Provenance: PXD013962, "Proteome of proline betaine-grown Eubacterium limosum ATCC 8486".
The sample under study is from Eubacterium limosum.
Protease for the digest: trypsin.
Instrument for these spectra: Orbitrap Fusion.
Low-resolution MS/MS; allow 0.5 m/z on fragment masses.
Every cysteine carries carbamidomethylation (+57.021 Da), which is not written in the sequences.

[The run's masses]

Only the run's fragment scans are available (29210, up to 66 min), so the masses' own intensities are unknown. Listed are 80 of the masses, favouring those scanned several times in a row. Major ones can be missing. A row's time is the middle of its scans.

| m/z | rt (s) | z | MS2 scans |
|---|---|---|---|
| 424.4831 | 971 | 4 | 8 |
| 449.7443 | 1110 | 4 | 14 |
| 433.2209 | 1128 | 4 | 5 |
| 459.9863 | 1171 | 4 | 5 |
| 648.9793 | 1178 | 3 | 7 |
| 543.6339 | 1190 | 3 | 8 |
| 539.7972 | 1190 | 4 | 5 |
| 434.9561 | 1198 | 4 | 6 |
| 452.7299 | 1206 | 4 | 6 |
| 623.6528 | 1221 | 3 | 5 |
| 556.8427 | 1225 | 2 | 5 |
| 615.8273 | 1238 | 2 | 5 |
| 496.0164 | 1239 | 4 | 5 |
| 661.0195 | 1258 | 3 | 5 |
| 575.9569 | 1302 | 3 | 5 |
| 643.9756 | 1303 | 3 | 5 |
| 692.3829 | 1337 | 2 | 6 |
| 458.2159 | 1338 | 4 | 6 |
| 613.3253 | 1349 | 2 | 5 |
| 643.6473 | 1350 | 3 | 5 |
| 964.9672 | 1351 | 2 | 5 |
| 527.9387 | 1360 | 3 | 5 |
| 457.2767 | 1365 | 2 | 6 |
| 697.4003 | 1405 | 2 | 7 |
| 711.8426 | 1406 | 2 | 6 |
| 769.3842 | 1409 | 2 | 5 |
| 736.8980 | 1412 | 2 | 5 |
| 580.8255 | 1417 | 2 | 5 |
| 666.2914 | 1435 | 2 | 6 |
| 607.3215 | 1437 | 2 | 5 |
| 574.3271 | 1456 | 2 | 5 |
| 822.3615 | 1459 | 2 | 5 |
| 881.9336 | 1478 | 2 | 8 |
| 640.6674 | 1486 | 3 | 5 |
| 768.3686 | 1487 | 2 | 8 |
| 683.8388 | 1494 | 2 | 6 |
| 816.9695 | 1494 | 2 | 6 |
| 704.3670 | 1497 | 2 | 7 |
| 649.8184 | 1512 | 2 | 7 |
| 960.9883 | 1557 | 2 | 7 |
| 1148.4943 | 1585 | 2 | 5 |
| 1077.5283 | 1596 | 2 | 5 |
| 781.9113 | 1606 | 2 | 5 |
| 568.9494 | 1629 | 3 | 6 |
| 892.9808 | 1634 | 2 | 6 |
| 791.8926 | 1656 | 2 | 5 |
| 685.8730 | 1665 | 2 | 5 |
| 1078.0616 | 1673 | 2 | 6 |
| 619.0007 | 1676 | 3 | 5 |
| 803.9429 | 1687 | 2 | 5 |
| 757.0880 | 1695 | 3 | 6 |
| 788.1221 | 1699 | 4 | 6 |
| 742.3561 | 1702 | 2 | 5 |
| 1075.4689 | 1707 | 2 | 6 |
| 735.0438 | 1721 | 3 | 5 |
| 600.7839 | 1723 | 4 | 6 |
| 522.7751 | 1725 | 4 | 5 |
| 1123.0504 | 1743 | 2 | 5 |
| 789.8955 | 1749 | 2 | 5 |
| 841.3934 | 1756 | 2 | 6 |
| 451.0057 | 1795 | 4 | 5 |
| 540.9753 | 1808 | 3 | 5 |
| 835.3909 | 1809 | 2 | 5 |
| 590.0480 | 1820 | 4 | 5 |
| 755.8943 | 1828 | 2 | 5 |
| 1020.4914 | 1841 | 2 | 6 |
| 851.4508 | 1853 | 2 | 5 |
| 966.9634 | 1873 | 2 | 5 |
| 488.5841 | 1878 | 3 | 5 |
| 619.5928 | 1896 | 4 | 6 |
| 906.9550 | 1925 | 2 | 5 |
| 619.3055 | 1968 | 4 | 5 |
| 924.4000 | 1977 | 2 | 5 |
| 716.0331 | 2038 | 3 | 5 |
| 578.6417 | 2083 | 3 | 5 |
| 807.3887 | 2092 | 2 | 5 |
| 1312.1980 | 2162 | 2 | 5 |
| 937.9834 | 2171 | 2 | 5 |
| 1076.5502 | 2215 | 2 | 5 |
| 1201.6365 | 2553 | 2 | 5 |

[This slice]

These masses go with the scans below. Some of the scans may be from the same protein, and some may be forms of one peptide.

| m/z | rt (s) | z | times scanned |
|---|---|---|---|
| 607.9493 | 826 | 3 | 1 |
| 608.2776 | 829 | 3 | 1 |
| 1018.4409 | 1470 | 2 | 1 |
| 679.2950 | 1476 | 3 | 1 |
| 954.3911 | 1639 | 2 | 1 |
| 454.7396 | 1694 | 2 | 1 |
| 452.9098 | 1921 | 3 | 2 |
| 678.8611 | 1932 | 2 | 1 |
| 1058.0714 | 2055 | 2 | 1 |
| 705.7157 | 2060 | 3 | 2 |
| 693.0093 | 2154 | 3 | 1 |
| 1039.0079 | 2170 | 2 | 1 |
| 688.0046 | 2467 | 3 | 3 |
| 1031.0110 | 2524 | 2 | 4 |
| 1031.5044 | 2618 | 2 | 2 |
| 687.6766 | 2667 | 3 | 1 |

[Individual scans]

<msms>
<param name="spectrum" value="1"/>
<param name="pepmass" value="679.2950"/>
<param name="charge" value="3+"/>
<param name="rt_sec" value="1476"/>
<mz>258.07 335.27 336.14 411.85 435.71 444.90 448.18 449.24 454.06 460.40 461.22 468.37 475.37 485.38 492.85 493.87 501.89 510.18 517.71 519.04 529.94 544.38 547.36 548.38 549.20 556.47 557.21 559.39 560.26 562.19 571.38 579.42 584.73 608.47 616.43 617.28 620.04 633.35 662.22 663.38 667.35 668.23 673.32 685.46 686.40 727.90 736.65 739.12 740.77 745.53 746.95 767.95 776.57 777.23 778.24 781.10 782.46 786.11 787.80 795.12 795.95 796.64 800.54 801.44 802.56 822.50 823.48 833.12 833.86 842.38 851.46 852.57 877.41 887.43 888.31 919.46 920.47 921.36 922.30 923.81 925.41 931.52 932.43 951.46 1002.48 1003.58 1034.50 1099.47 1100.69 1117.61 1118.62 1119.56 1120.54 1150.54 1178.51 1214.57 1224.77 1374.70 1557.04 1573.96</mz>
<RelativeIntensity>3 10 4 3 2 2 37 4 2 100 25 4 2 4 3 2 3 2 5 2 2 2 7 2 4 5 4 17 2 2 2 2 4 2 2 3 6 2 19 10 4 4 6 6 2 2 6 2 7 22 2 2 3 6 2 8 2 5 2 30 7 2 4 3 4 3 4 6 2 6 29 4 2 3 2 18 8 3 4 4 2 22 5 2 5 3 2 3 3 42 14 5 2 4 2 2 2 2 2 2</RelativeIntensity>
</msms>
Suggested sequence: KENLAEDSDDPCDVLCR
Est. probability: 0.99
Assigned peaks: 335.27 = y2, 448.18 = y3, 547.36 = y4, 662.22 = y5, 822.50 = y6, 919.46 = y7, 460.40 = y7++, 1034.50 = y8, 517.71 = y8++, 740.77 = y12++, 776.57 = y13++, 833.12 = y14++, 258.07 = b2, 485.38 = b4, 556.47 = b5, 685.46 = b6, 800.54 = b7, 887.43 = b8, 1002.48 = b9, 501.89 = b9++, 1117.61 = b10, 559.39 = b10++, 1214.57 = b11, 745.53 = b13++, 795.12 = b14++, 851.46 = b15++, 931.52 = b16++, 468.37 = b4-NH3, 782.46 = b7-H2O, 1099.47 = b10-H2O, 449.24 = y3 iso1, 548.38 = y4 iso1, 663.38 = y5 iso1, 686.40 = b6 iso1, 888.31 = b8 iso1, 920.47 = y7 iso1, 1003.58 = b9 iso1, 1118.62 = b10 iso1

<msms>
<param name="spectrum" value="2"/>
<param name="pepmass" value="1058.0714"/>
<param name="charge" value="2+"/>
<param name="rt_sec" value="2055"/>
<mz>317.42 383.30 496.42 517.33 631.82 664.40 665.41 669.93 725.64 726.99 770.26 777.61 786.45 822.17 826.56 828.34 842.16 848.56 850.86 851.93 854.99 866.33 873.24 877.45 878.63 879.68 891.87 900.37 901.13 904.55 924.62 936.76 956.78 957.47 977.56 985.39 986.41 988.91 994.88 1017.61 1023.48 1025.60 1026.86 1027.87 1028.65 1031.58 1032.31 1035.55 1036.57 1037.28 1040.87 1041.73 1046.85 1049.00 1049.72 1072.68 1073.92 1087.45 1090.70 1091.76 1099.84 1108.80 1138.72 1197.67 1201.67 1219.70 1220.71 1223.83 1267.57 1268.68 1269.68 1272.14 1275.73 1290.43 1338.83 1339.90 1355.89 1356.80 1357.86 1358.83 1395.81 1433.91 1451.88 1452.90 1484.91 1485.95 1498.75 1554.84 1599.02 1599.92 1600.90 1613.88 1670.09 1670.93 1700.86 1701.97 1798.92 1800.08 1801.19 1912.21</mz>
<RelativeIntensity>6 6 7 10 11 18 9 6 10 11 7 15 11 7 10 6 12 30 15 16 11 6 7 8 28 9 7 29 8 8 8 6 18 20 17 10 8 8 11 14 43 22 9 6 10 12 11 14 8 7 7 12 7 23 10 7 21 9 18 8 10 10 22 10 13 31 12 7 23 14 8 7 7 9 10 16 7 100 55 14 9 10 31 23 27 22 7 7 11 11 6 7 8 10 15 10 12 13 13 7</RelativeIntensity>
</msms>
Suggested sequence: TTIVSEKHELEALFAELGK
Est. probability: 0.99
Assigned peaks: 317.42 = y3, 517.33 = y5, 664.40 = y6, 777.61 = y7, 848.56 = y8, 977.56 = y9, 1090.70 = y10, 1219.70 = y11, 1356.80 = y12, 1484.91 = y13, 1613.88 = y14, 1700.86 = y15, 1025.60 = b9, 1138.72 = b10, 1338.83 = b12, 1451.88 = b13, 1599.02 = b14, 1670.09 = b15, 1798.92 = b16, 1912.21 = b17, 1072.68 = y10-H2O, 1201.67 = y11-H2O, 878.63 = b8-H2O, 1433.91 = b13-H2O, 1049.00 = parent-H2O++, 665.41 = y6 iso1, 879.68 = b8-H2O iso1, 1091.76 = y10 iso1, 1220.71 = y11 iso1, 1357.86 = y12 iso1, 1452.90 = b13 iso1, 1485.95 = y13 iso1, 1599.92 = b14 iso1, 1701.97 = y15 iso1

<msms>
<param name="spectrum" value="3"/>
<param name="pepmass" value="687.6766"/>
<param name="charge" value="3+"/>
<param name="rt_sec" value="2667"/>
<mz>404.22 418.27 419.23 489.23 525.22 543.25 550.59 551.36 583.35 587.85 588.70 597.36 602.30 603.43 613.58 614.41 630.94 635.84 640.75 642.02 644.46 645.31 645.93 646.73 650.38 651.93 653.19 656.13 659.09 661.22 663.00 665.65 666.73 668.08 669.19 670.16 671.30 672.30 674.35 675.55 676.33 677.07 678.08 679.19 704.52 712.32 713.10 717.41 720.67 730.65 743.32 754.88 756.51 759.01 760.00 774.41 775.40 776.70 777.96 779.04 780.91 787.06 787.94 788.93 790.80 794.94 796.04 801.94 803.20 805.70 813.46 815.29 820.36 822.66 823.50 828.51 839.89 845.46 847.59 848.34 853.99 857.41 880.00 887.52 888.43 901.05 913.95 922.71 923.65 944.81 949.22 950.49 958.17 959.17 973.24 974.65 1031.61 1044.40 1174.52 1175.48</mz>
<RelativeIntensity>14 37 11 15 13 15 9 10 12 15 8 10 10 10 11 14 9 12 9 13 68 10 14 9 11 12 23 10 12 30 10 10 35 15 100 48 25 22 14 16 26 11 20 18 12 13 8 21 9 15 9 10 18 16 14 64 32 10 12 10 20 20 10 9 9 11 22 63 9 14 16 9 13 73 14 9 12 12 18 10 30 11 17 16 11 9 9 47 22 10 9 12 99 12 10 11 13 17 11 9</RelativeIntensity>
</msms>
Suggested sequence: TLNDVAAATADMLGDLAEAAK
Est. probability: 0.99
Assigned peaks: 418.27 = y4, 489.23 = y5, 602.30 = y6, 717.41 = y7, 774.41 = y8, 887.52 = y9, 543.25 = b5, 614.41 = b6, 857.41 = b9, 1174.52 = b12, 587.85 = b12++, 644.46 = b13++, 730.65 = b15++, 787.06 = b16++, 822.66 = b17++, 922.71 = b19++, 958.17 = b20++, 756.51 = b8 or y8-H2O, 419.23 = y4 iso1, 775.40 = y8 iso1, 888.43 = y9 iso1, 1175.48 = b12 iso1

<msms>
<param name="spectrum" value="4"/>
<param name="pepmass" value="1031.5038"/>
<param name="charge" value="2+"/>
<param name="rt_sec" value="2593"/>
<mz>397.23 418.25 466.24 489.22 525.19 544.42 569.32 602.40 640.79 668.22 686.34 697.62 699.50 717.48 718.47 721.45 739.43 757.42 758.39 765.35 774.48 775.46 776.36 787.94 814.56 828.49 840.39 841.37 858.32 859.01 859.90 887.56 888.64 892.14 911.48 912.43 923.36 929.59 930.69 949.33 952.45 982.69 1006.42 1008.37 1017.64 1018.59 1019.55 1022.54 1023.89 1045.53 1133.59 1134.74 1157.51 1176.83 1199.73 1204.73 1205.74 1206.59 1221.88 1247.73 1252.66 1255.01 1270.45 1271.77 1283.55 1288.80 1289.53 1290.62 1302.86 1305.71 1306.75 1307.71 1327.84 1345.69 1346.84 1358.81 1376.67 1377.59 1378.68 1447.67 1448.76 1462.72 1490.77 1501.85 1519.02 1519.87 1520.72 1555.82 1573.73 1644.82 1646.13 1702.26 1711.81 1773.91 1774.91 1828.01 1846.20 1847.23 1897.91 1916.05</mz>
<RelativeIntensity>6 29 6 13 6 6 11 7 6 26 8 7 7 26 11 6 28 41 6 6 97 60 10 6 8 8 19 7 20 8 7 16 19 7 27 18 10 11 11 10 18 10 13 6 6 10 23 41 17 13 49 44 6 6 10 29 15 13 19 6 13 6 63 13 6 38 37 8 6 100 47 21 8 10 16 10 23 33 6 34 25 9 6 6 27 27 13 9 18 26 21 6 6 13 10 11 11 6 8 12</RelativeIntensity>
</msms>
Compared with scan 3, the neutral mass is about 0.99 Da heavier. The peaks in common include scan 3's y4, y5, y6, y7, y8 and y9.
Suggested sequence: TLN[+0.9840]DVAAATADMLGDLAEAAK
Est. probability: 0.85
Assigned peaks: 418.25 = y4, 489.22 = y5, 602.40 = y6, 717.48 = y7, 774.48 = y8, 887.56 = y9, 1018.59 = y10, 1133.59 = y11, 1204.73 = y12, 1305.71 = y13, 1376.67 = y14, 1447.67 = y15, 544.42 = b5, 686.34 = b7, 757.42 = b8, 929.59 = b10, 1288.80 = b13, 1345.69 = b14, 1573.73 = b16, 1644.82 = b17, 1773.91 = b18, 1916.05 = b20, 699.50 = y7-H2O, 1501.85 = y16-NH3, 739.43 = b8-H2O, 840.39 = b9-H2O, 911.48 = b10-H2O, 1157.51 = b12-H2O, 1555.82 = b16-H2O, 1897.91 = b20-H2O, 1022.54 = parent-H2O++, 718.47 = y7 iso1, 758.39 = b8 iso1, 775.46 = y8 iso1, 912.43 = b10-H2O iso1, 1134.74 = y11 iso1, 1205.74 = y12 iso1, 1306.75 = y13 iso1, 1448.76 = y15 iso1, 1774.91 = b18 iso1

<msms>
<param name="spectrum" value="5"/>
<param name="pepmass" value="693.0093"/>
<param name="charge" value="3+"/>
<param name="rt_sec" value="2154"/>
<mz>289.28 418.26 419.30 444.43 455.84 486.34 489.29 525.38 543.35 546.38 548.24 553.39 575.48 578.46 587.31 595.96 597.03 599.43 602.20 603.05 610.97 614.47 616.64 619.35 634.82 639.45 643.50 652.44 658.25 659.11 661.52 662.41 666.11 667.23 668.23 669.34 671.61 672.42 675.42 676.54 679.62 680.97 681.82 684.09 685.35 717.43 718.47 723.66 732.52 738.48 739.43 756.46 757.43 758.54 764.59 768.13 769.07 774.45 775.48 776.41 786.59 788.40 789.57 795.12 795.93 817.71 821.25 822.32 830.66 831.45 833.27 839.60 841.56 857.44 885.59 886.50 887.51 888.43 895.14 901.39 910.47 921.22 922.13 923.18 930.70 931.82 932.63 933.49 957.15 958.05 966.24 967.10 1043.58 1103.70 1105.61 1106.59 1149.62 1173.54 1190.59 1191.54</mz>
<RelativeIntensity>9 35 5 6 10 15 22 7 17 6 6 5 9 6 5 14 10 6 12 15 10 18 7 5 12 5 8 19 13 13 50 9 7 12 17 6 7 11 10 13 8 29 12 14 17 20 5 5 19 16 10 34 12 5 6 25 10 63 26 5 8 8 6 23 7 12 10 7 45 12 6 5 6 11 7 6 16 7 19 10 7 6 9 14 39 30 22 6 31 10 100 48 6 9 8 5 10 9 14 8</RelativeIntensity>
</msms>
Against scan 3, this peptide measures about 16.00 Da heavier. Recurring here: that scan's b5, b6, b9, y4, y5, y7, y8 and y9. Shifted by that mass, divided by the ion's charge: that scan's b12 to 1190.59, b12++ to 595.96, b16++ to 795.12, b17++ to 830.66, b19++ to 930.70.
Suggested sequence: TLNDVAAATADM[+15.9949]LGDLAEAAK
Est. probability: 0.99
Assigned peaks: 289.28 = y3, 418.26 = y4, 489.29 = y5, 717.43 = y7, 774.45 = y8, 887.51 = y9, 1149.62 = y11, 575.48 = y11++, 610.97 = y12++, 661.52 = y13++, 732.52 = y15++, 768.13 = y16++, 817.71 = y17++, 543.35 = b5, 614.47 = b6, 685.35 = b7, 756.46 = b8, 857.44 = b9, 1043.58 = b11, 1190.59 = b12, 595.96 = b12++, 680.97 = b14++, 795.12 = b16++, 830.66 = b17++, 895.14 = b18++, 930.70 = b19++, 966.24 = b20++, 525.38 = b5-H2O, 910.47 = b10-H2O, 455.84 = b10-H2O++, 643.50 = b13-H2O++, 957.15 = b20-H2O++, 652.44 = b13++ or y13-H2O++, 738.48 = b15++ or b8-H2O, 419.30 = y4 iso1, 718.47 = y7 iso1, 775.48 = y8 iso1, 888.43 = y9 iso1, 1191.54 = b12 iso1

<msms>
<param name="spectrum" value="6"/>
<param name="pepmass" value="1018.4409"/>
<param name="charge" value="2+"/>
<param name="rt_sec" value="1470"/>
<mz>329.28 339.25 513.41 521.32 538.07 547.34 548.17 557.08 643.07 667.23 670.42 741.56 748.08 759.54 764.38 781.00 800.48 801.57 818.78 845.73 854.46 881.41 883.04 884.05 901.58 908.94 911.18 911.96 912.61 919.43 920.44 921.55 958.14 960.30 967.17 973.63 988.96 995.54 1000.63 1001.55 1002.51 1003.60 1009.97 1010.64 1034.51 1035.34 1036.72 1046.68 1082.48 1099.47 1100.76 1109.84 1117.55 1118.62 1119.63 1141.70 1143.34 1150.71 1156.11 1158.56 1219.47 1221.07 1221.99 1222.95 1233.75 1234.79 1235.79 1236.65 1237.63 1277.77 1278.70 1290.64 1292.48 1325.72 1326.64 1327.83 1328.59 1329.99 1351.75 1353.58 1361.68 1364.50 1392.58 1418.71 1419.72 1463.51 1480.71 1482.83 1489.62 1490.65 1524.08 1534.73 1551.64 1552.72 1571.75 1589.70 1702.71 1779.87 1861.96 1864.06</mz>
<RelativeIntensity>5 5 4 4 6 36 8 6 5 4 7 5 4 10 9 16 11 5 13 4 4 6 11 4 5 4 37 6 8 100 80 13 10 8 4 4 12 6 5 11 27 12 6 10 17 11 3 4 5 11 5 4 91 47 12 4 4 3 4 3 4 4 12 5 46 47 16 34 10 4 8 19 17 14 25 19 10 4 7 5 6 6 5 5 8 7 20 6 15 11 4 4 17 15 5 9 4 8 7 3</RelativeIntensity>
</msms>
The same neutral mass as scan 1, at another charge and at about the same time. Shared peaks include scan 1's b7, b9, b10, y4, y7 and y8.
Suggested sequence: KENLAEDSDDPCDVLCR
Est. probability: 0.99
Assigned peaks: 547.34 = y4, 919.43 = y7, 1034.51 = y8, 1236.65 = y10, 1480.71 = y12, 1551.64 = y13, 800.48 = b7, 1002.51 = b9, 1117.55 = b10, 1489.62 = b13, 1861.96 = b16, 1219.47 = y10-NH3, 1463.51 = y12-NH3, 1534.73 = y13-NH3, 1099.47 = b10-H2O, 1571.75 = b14-NH3, 548.17 = y4 iso1, 801.57 = b7 iso1, 1003.60 = b9 iso1, 1035.34 = y8 iso1, 1118.62 = b10 iso1, 1237.63 = y10 iso1, 1490.65 = b13 iso1, 1552.72 = y13 iso1

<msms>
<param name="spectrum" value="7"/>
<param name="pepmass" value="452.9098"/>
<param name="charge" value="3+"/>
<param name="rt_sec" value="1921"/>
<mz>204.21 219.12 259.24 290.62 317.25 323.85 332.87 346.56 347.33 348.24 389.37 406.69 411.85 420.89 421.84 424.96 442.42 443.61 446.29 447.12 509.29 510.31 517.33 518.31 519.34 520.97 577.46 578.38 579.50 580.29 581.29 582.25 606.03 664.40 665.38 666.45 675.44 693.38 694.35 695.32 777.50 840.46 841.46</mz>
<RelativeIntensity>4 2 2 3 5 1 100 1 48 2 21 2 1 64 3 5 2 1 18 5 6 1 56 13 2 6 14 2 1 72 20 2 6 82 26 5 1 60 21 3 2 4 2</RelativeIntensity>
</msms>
Against scan 2, the neutral mass is about 758.42 Da lighter. The peaks in common include that scan's y3, y5, y6 and y7. Moved by the same mass: that scan's b12 to 580.29 (b5 here), b13 to 693.38 (b6 here), b14 to 840.46 (b7 here).
Suggested sequence: HELEALFAELGK
Est. probability: 0.99
Assigned peaks: 204.21 = y2, 317.25 = y3, 446.29 = y4, 517.33 = y5, 259.24 = y5++, 664.40 = y6, 332.87 = y6++, 777.50 = y7, 389.37 = y7++, 424.96 = y8++, 509.29 = b4, 580.29 = b5, 290.62 = b5++, 693.38 = b6, 347.33 = b6++, 840.46 = b7, 420.89 = b7++, 520.97 = b9++, 577.46 = b10++, 606.03 = b11++, 447.12 = y4 iso1, 510.31 = b4 iso1, 518.31 = y5 iso1, 581.29 = b5 iso1, 665.38 = y6 iso1, 694.35 = b6 iso1, 841.46 = b7 iso1

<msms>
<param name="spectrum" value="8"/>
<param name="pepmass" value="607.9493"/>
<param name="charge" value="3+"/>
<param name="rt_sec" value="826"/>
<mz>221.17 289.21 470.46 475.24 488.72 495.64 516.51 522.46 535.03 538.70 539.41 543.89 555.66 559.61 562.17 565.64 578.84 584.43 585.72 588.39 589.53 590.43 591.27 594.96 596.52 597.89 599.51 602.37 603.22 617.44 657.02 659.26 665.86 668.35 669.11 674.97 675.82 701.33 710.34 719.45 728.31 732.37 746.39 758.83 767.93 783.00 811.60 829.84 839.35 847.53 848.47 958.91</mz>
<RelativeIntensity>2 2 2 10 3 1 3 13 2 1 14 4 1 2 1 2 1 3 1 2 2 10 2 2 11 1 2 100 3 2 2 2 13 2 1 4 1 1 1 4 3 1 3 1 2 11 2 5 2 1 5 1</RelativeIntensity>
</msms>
Suggested sequence: EETKEETKEENGEAAK
Est. probability: 0.90
Assigned peaks: 289.21 = y3, 475.24 = y5, 746.39 = b6, 728.31 = b6-H2O, 543.89 = b9-H2O++, 602.37 = parent-H2O+++

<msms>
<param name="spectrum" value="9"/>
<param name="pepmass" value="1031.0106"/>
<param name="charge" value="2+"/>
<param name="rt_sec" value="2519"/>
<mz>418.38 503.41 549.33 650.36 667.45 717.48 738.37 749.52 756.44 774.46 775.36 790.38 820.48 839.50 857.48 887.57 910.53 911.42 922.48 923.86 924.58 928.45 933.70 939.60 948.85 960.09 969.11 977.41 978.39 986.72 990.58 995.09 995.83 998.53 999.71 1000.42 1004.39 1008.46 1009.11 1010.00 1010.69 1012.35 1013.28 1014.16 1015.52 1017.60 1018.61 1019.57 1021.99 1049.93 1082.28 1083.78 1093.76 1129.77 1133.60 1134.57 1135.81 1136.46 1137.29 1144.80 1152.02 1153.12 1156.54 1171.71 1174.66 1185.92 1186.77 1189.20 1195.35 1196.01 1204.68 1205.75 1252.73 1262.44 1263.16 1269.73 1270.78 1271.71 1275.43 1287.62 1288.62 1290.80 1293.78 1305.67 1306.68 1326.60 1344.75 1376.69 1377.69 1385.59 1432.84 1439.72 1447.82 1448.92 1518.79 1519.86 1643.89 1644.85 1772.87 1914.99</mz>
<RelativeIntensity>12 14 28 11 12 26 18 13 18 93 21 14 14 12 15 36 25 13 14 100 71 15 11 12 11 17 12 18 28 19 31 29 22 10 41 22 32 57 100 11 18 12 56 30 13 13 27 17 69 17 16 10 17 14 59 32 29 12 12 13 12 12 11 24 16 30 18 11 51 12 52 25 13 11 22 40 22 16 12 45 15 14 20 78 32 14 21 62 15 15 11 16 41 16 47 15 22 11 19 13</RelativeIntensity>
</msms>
Same neutral mass as scan 3, at another charge, but 2 min earlier. Recurring here: scan 3's b9, b12, y4, y7, y8 and y9.
Suggested sequence: TLNDVAAATADMLGDLAEAAK
Est. probability: 0.99
Assigned peaks: 418.38 = y4, 717.48 = y7, 774.46 = y8, 887.57 = y9, 1018.61 = y10, 1133.60 = y11, 1204.68 = y12, 1305.67 = y13, 1376.69 = y14, 1447.82 = y15, 1518.79 = y16, 923.86 = y19++, 756.44 = b8, 857.48 = b9, 928.45 = b10, 1174.66 = b12, 1287.62 = b13, 1344.75 = b14, 1643.89 = b17, 1772.87 = b18, 1914.99 = b20, 667.45 = b7-H2O, 738.37 = b8-H2O, 839.50 = b9-H2O, 910.53 = b10-H2O, 1156.54 = b12-H2O, 1269.73 = b13-H2O, 1326.60 = b14-H2O, 1015.52 = a11, 1021.99 = parent-H2O++, 775.36 = y8 iso1, 911.42 = b10-H2O iso1, 1019.57 = y10 iso1, 1134.57 = y11 iso1, 1205.75 = y12 iso1, 1270.78 = b13-H2O iso1, 1306.68 = y13 iso1, 1377.69 = y14 iso1, 1448.92 = y15 iso1, 1519.86 = y16 iso1, 1644.85 = b17 iso1

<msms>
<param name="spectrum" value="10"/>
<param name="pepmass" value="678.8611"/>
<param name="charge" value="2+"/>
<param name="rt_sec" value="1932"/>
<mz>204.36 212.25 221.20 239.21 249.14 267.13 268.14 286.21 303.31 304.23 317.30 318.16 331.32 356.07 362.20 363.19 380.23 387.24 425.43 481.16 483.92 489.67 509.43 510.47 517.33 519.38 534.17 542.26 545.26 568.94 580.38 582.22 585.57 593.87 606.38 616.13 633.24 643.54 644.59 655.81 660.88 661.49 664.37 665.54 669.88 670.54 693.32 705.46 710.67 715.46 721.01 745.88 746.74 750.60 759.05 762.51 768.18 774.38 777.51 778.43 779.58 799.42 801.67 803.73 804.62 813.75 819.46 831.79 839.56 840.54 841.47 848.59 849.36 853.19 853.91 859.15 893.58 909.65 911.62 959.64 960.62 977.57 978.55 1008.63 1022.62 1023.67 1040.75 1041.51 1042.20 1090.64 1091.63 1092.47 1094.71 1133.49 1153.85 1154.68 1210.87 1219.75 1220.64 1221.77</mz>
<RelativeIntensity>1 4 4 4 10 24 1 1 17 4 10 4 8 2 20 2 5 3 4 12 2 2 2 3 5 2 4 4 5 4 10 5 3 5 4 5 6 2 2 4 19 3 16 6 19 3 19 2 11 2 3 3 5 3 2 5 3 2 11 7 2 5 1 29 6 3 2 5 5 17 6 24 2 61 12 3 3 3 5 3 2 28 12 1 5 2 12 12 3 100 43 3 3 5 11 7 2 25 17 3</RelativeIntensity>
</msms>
Same neutral mass as scan 7, in a different charge state and at about the same time. Recurring here: that scan's b5, b6, b7, y3, y5, y6 and y7.
Suggested sequence: HELEALFAELGK
Est. probability: 0.99
Assigned peaks: 317.30 = y3, 517.33 = y5, 664.37 = y6, 777.51 = y7, 848.59 = y8, 977.57 = y9, 1090.64 = y10, 1219.75 = y11, 267.13 = b2, 380.23 = b3, 580.38 = b5, 693.32 = b6, 840.54 = b7, 911.62 = b8, 959.64 = y9-H2O, 249.14 = b2-H2O, 362.20 = b3-H2O, 893.58 = b8-H2O, 1022.62 = b9-H2O, 239.21 = a2, 669.88 = parent-H2O++, 363.19 = b3-H2O iso1, 665.54 = y6 iso1, 778.43 = y7 iso1, 841.47 = b7 iso1, 978.55 = y9 iso1, 1023.67 = b9-H2O iso1, 1091.63 = y10 iso1, 1220.64 = y11 iso1

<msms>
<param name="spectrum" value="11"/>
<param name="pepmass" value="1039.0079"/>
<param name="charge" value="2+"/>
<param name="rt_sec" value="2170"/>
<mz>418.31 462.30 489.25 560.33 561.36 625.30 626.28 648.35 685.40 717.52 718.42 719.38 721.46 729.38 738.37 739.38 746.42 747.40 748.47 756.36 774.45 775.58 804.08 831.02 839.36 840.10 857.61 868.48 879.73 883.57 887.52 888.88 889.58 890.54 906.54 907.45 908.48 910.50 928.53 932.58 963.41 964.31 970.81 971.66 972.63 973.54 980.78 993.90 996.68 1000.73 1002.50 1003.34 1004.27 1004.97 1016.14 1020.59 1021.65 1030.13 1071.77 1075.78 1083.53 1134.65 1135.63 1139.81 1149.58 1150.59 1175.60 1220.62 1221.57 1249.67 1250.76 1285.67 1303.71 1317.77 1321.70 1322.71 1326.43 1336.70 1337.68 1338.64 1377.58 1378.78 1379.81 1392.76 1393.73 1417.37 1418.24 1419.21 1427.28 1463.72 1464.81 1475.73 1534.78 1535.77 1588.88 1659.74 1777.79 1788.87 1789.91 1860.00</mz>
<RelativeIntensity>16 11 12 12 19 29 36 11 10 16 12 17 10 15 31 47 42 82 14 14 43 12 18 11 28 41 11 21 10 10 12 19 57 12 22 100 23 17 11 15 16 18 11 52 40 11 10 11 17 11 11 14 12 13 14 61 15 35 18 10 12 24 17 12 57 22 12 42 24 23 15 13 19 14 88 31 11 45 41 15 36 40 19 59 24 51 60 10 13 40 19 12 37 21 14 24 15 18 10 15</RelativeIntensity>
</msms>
Same neutral mass as scan 5, at another charge and at about the same time. Recurring here: that scan's b8, b9, y4, y5, y7, y8, y9 and y11.
Suggested sequence: TLNDVAAATADM[+15.9949]LGDLAEAAK
Est. probability: 0.99
Assigned peaks: 418.31 = y4, 489.25 = y5, 717.52 = y7, 774.45 = y8, 887.52 = y9, 1149.58 = y11, 1220.62 = y12, 1321.70 = y13, 1392.76 = y14, 1463.72 = y15, 1534.78 = y16, 685.40 = b7, 756.36 = b8, 857.61 = b9, 928.53 = b10, 1303.71 = b13, 1475.73 = b15, 1588.88 = b16, 1659.74 = b17, 1788.87 = b18, 1860.00 = b19, 738.37 = b8-H2O, 739.38 = b8-NH3, 839.36 = b9-H2O, 910.50 = b10-H2O, 1285.67 = b13-H2O, 1030.13 = parent-H2O++, 775.58 = y8 iso1, 1150.59 = y11 iso1, 1221.57 = y12 iso1, 1322.71 = y13 iso1, 1393.73 = y14 iso1, 1464.81 = y15 iso1, 1535.77 = y16 iso1, 1789.91 = b18 iso1

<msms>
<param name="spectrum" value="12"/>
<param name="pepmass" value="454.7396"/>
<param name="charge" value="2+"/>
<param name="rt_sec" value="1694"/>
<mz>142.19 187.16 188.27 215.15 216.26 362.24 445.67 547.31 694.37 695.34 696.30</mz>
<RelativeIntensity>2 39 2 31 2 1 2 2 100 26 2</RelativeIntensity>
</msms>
Suggested sequence: TIFDDLGK
Est. probability: 0.90
Assigned peaks: 694.37 = y6, 215.15 = b2, 362.24 = b3, 187.16 = a2, 445.67 = parent-H2O++, 695.34 = y6 iso1

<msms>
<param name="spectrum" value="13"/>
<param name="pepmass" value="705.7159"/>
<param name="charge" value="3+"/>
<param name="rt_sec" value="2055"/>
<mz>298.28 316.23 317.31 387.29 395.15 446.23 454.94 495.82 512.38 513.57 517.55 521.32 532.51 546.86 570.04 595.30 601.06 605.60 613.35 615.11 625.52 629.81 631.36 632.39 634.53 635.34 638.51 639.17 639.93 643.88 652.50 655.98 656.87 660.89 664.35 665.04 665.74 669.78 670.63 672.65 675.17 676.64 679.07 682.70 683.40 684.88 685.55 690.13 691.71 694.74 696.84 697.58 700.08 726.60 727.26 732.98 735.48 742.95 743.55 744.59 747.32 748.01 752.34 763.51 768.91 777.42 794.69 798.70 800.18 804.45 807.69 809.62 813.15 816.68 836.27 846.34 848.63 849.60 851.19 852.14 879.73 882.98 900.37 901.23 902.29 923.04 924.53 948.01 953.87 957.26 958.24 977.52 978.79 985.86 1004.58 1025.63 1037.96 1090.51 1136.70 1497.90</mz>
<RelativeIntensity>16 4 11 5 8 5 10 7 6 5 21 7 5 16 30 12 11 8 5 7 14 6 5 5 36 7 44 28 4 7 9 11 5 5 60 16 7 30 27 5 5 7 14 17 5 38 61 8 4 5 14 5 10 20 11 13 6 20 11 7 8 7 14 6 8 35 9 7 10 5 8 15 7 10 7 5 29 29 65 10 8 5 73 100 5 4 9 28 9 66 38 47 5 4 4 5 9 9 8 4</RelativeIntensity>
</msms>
Same neutral mass as scan 2, in a different charge state and at about the same time. Recurring here: scan 2's b9, y3, y6, y7, y9 and y10.
Suggested sequence: TTIVSEKHELEALFAELGK
Est. probability: 0.99
Assigned peaks: 317.31 = y3, 446.23 = y4, 664.35 = y6, 777.42 = y7, 977.52 = y9, 1090.51 = y10, 679.07 = y12++, 742.95 = y13++, 851.19 = y15++, 957.26 = y17++, 638.51 = y17+++, 316.23 = b3, 631.36 = b6, 1025.63 = b9, 570.04 = b10++, 634.53 = b11++, 726.60 = b13++, 800.18 = b14++, 613.35 = b6-H2O, 625.52 = b11-H2O++, 387.29 = a4, 669.78 = b12++ or y12-H2O++, 900.37 = y16++ or b16++, 700.08 = parent-H2O+++

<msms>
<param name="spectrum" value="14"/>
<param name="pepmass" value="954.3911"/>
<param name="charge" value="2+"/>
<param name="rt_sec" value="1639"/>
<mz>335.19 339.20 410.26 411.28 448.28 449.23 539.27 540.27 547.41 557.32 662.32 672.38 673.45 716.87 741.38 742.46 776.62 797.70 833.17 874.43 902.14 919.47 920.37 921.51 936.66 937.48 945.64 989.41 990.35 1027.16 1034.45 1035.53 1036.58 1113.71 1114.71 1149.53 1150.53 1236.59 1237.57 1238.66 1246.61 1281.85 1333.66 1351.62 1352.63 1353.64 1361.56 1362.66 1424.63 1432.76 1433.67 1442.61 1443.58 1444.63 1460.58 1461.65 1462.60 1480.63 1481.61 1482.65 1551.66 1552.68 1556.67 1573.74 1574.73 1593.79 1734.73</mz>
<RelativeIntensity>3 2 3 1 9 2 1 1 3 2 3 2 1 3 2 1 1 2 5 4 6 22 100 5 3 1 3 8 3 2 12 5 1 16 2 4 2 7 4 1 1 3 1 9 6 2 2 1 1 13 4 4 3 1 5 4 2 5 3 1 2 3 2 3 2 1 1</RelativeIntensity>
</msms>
Against scan 1, the neutral mass is about 128.10 Da lighter. The peaks in common include scan 1's y2, y3, y4, y5, y7, y8 and y14++. Shifted by that mass: scan 1's b6 to 557.32 (b5 here), b7 to 672.38 (b6 here), b9 to 874.43 (b8 here), b10 to 989.41 (b9 here).
Suggested sequence: ENLAEDSDDPCDVLCR
Est. probability: 0.99
Assigned peaks: 335.19 = y2, 448.28 = y3, 547.41 = y4, 662.32 = y5, 919.47 = y7, 1034.45 = y8, 1149.53 = y9, 1236.59 = y10, 1351.62 = y11, 1480.63 = y12, 833.17 = y14++, 557.32 = b5, 672.38 = b6, 874.43 = b8, 989.41 = b9, 1361.56 = b12, 1460.58 = b13, 1573.74 = b14, 410.26 = b4-H2O, 741.38 = b7-H2O, 1442.61 = b13-H2O, 945.64 = parent-H2O++, 449.23 = y3 iso1, 990.35 = b9 iso1, 1035.53 = y8 iso1, 1150.53 = y9 iso1, 1237.57 = y10 iso1, 1352.63 = y11 iso1, 1362.66 = b12 iso1, 1461.65 = b13 iso1, 1481.61 = y12 iso1, 1574.73 = b14 iso1

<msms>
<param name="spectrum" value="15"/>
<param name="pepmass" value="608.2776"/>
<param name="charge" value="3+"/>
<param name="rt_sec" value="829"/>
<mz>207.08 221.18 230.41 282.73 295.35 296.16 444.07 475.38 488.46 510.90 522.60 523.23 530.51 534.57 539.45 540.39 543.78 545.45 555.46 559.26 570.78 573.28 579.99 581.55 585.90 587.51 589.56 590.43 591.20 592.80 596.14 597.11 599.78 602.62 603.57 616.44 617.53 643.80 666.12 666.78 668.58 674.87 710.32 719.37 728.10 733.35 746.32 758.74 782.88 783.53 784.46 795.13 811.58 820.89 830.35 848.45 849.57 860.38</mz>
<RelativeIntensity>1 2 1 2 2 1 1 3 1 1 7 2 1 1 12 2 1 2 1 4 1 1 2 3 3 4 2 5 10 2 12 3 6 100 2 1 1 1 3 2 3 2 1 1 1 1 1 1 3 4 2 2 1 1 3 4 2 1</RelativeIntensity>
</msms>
Suggested sequence: EETKEETKEEN[+0.9840]GEAAK
Est. probability: 0.98
Assigned peaks: 475.38 = y5, 590.43 = y6, 848.45 = y8, 539.45 = y10++, 668.58 = y12++, 782.88 = y14++, 602.62 = parent-H2O+++, 849.57 = y8 iso1

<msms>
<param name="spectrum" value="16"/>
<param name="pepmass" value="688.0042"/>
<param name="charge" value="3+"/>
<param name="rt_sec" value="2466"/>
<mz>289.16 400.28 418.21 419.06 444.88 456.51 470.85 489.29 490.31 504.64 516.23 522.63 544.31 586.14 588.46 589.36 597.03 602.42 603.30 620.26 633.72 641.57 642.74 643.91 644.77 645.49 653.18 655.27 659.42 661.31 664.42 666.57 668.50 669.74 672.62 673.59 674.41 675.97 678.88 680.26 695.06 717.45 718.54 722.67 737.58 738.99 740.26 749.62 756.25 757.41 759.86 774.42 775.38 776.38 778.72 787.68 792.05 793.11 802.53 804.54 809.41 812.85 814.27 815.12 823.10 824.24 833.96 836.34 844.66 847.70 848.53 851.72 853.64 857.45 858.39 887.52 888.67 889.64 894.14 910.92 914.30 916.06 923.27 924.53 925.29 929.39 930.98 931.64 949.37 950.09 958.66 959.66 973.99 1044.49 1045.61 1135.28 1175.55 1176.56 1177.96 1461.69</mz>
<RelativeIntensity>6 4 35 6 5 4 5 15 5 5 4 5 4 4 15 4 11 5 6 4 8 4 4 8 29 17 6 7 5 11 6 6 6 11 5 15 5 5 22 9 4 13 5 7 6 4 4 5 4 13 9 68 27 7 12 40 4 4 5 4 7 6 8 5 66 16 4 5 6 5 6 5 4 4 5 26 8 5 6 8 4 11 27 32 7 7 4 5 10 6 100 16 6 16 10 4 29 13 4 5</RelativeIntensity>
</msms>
Same neutral mass as scan 4, in a different charge state, but 2 min earlier. The peaks in common include that scan's b8, b10, y4, y5, y6, y7, y8 and y9.
Suggested sequence: TLN[+0.9840]DVAAATADMLGDLAEAAK
Est. probability: 0.95
Assigned peaks: 289.16 = y3, 418.21 = y4, 489.29 = y5, 602.42 = y6, 717.45 = y7, 774.42 = y8, 887.52 = y9, 759.86 = y16++, 809.41 = y17++, 924.53 = y19++, 544.31 = b5, 757.41 = b8, 929.39 = b10, 1044.49 = b11, 1175.55 = b12, 588.46 = b12++, 673.59 = b14++, 787.68 = b16++, 823.10 = b17++, 923.27 = b19++, 958.66 = b20++, 400.28 = y4-H2O, 949.37 = b20-H2O++, 419.06 = y4 iso1, 490.31 = y5 iso1, 718.54 = y7 iso1, 775.38 = y8 iso1, 888.67 = y9 iso1, 1045.61 = b11 iso1, 1176.56 = b12 iso1

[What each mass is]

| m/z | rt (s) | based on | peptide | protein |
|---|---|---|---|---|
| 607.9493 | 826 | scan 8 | EETKEETKEENGEAAK | Uncharacterized protein (A0AAC9QXQ8) |
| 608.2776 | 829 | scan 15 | EETKEETKEEN[+0.9840]GEAAK | Uncharacterized protein (A0AAC9QXQ8) |
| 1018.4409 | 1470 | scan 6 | KENLAEDSDDPCDVLCR | Uncharacterized protein (A0AAC9QXQ8) |
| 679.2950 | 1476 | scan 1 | KENLAEDSDDPCDVLCR | Uncharacterized protein (A0AAC9QXQ8) |
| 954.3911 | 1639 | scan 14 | ENLAEDSDDPCDVLCR | Uncharacterized protein (A0AAC9QXQ8) |
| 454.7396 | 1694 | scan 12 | TIFDDLGK | Uncharacterized protein (A0AAC9QXQ8) |
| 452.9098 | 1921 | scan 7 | HELEALFAELGK | Uncharacterized protein (A0AAC9QXQ8) |
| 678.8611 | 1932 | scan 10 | HELEALFAELGK | Uncharacterized protein (A0AAC9QXQ8) |
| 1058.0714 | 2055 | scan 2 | TTIVSEKHELEALFAELGK | Uncharacterized protein (A0AAC9QXQ8) |
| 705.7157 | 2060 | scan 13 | TTIVSEKHELEALFAELGK | Uncharacterized protein (A0AAC9QXQ8) |
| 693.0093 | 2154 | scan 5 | TLNDVAAATADM[+15.9949]LGDLAEAAK | Uncharacterized protein (A0AAC9QXQ8) |
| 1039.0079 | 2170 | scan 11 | TLNDVAAATADM[+15.9949]LGDLAEAAK | Uncharacterized protein (A0AAC9QXQ8) |
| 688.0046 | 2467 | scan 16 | TLN[+0.9840]DVAAATADMLGDLAEAAK | Uncharacterized protein (A0AAC9QXQ8) |
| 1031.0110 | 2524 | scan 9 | TLNDVAAATADMLGDLAEAAK | Uncharacterized protein (A0AAC9QXQ8) |
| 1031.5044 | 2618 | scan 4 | TLN[+0.9840]DVAAATADMLGDLAEAAK | Uncharacterized protein (A0AAC9QXQ8) |
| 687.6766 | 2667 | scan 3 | TLNDVAAATADMLGDLAEAAK | Uncharacterized protein (A0AAC9QXQ8) |

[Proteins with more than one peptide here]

- Scans 1, 2, 3, 4, 5, 6, 7, 8, 9, 10, 11, 12, 13, 14, 15 and 16: 7 peptides of Uncharacterized protein (B2M23_20060, A0AAC9QXQ8). These scans cover residues 2-30, 33-51, 58-74 and 97-112 of its 139 residues.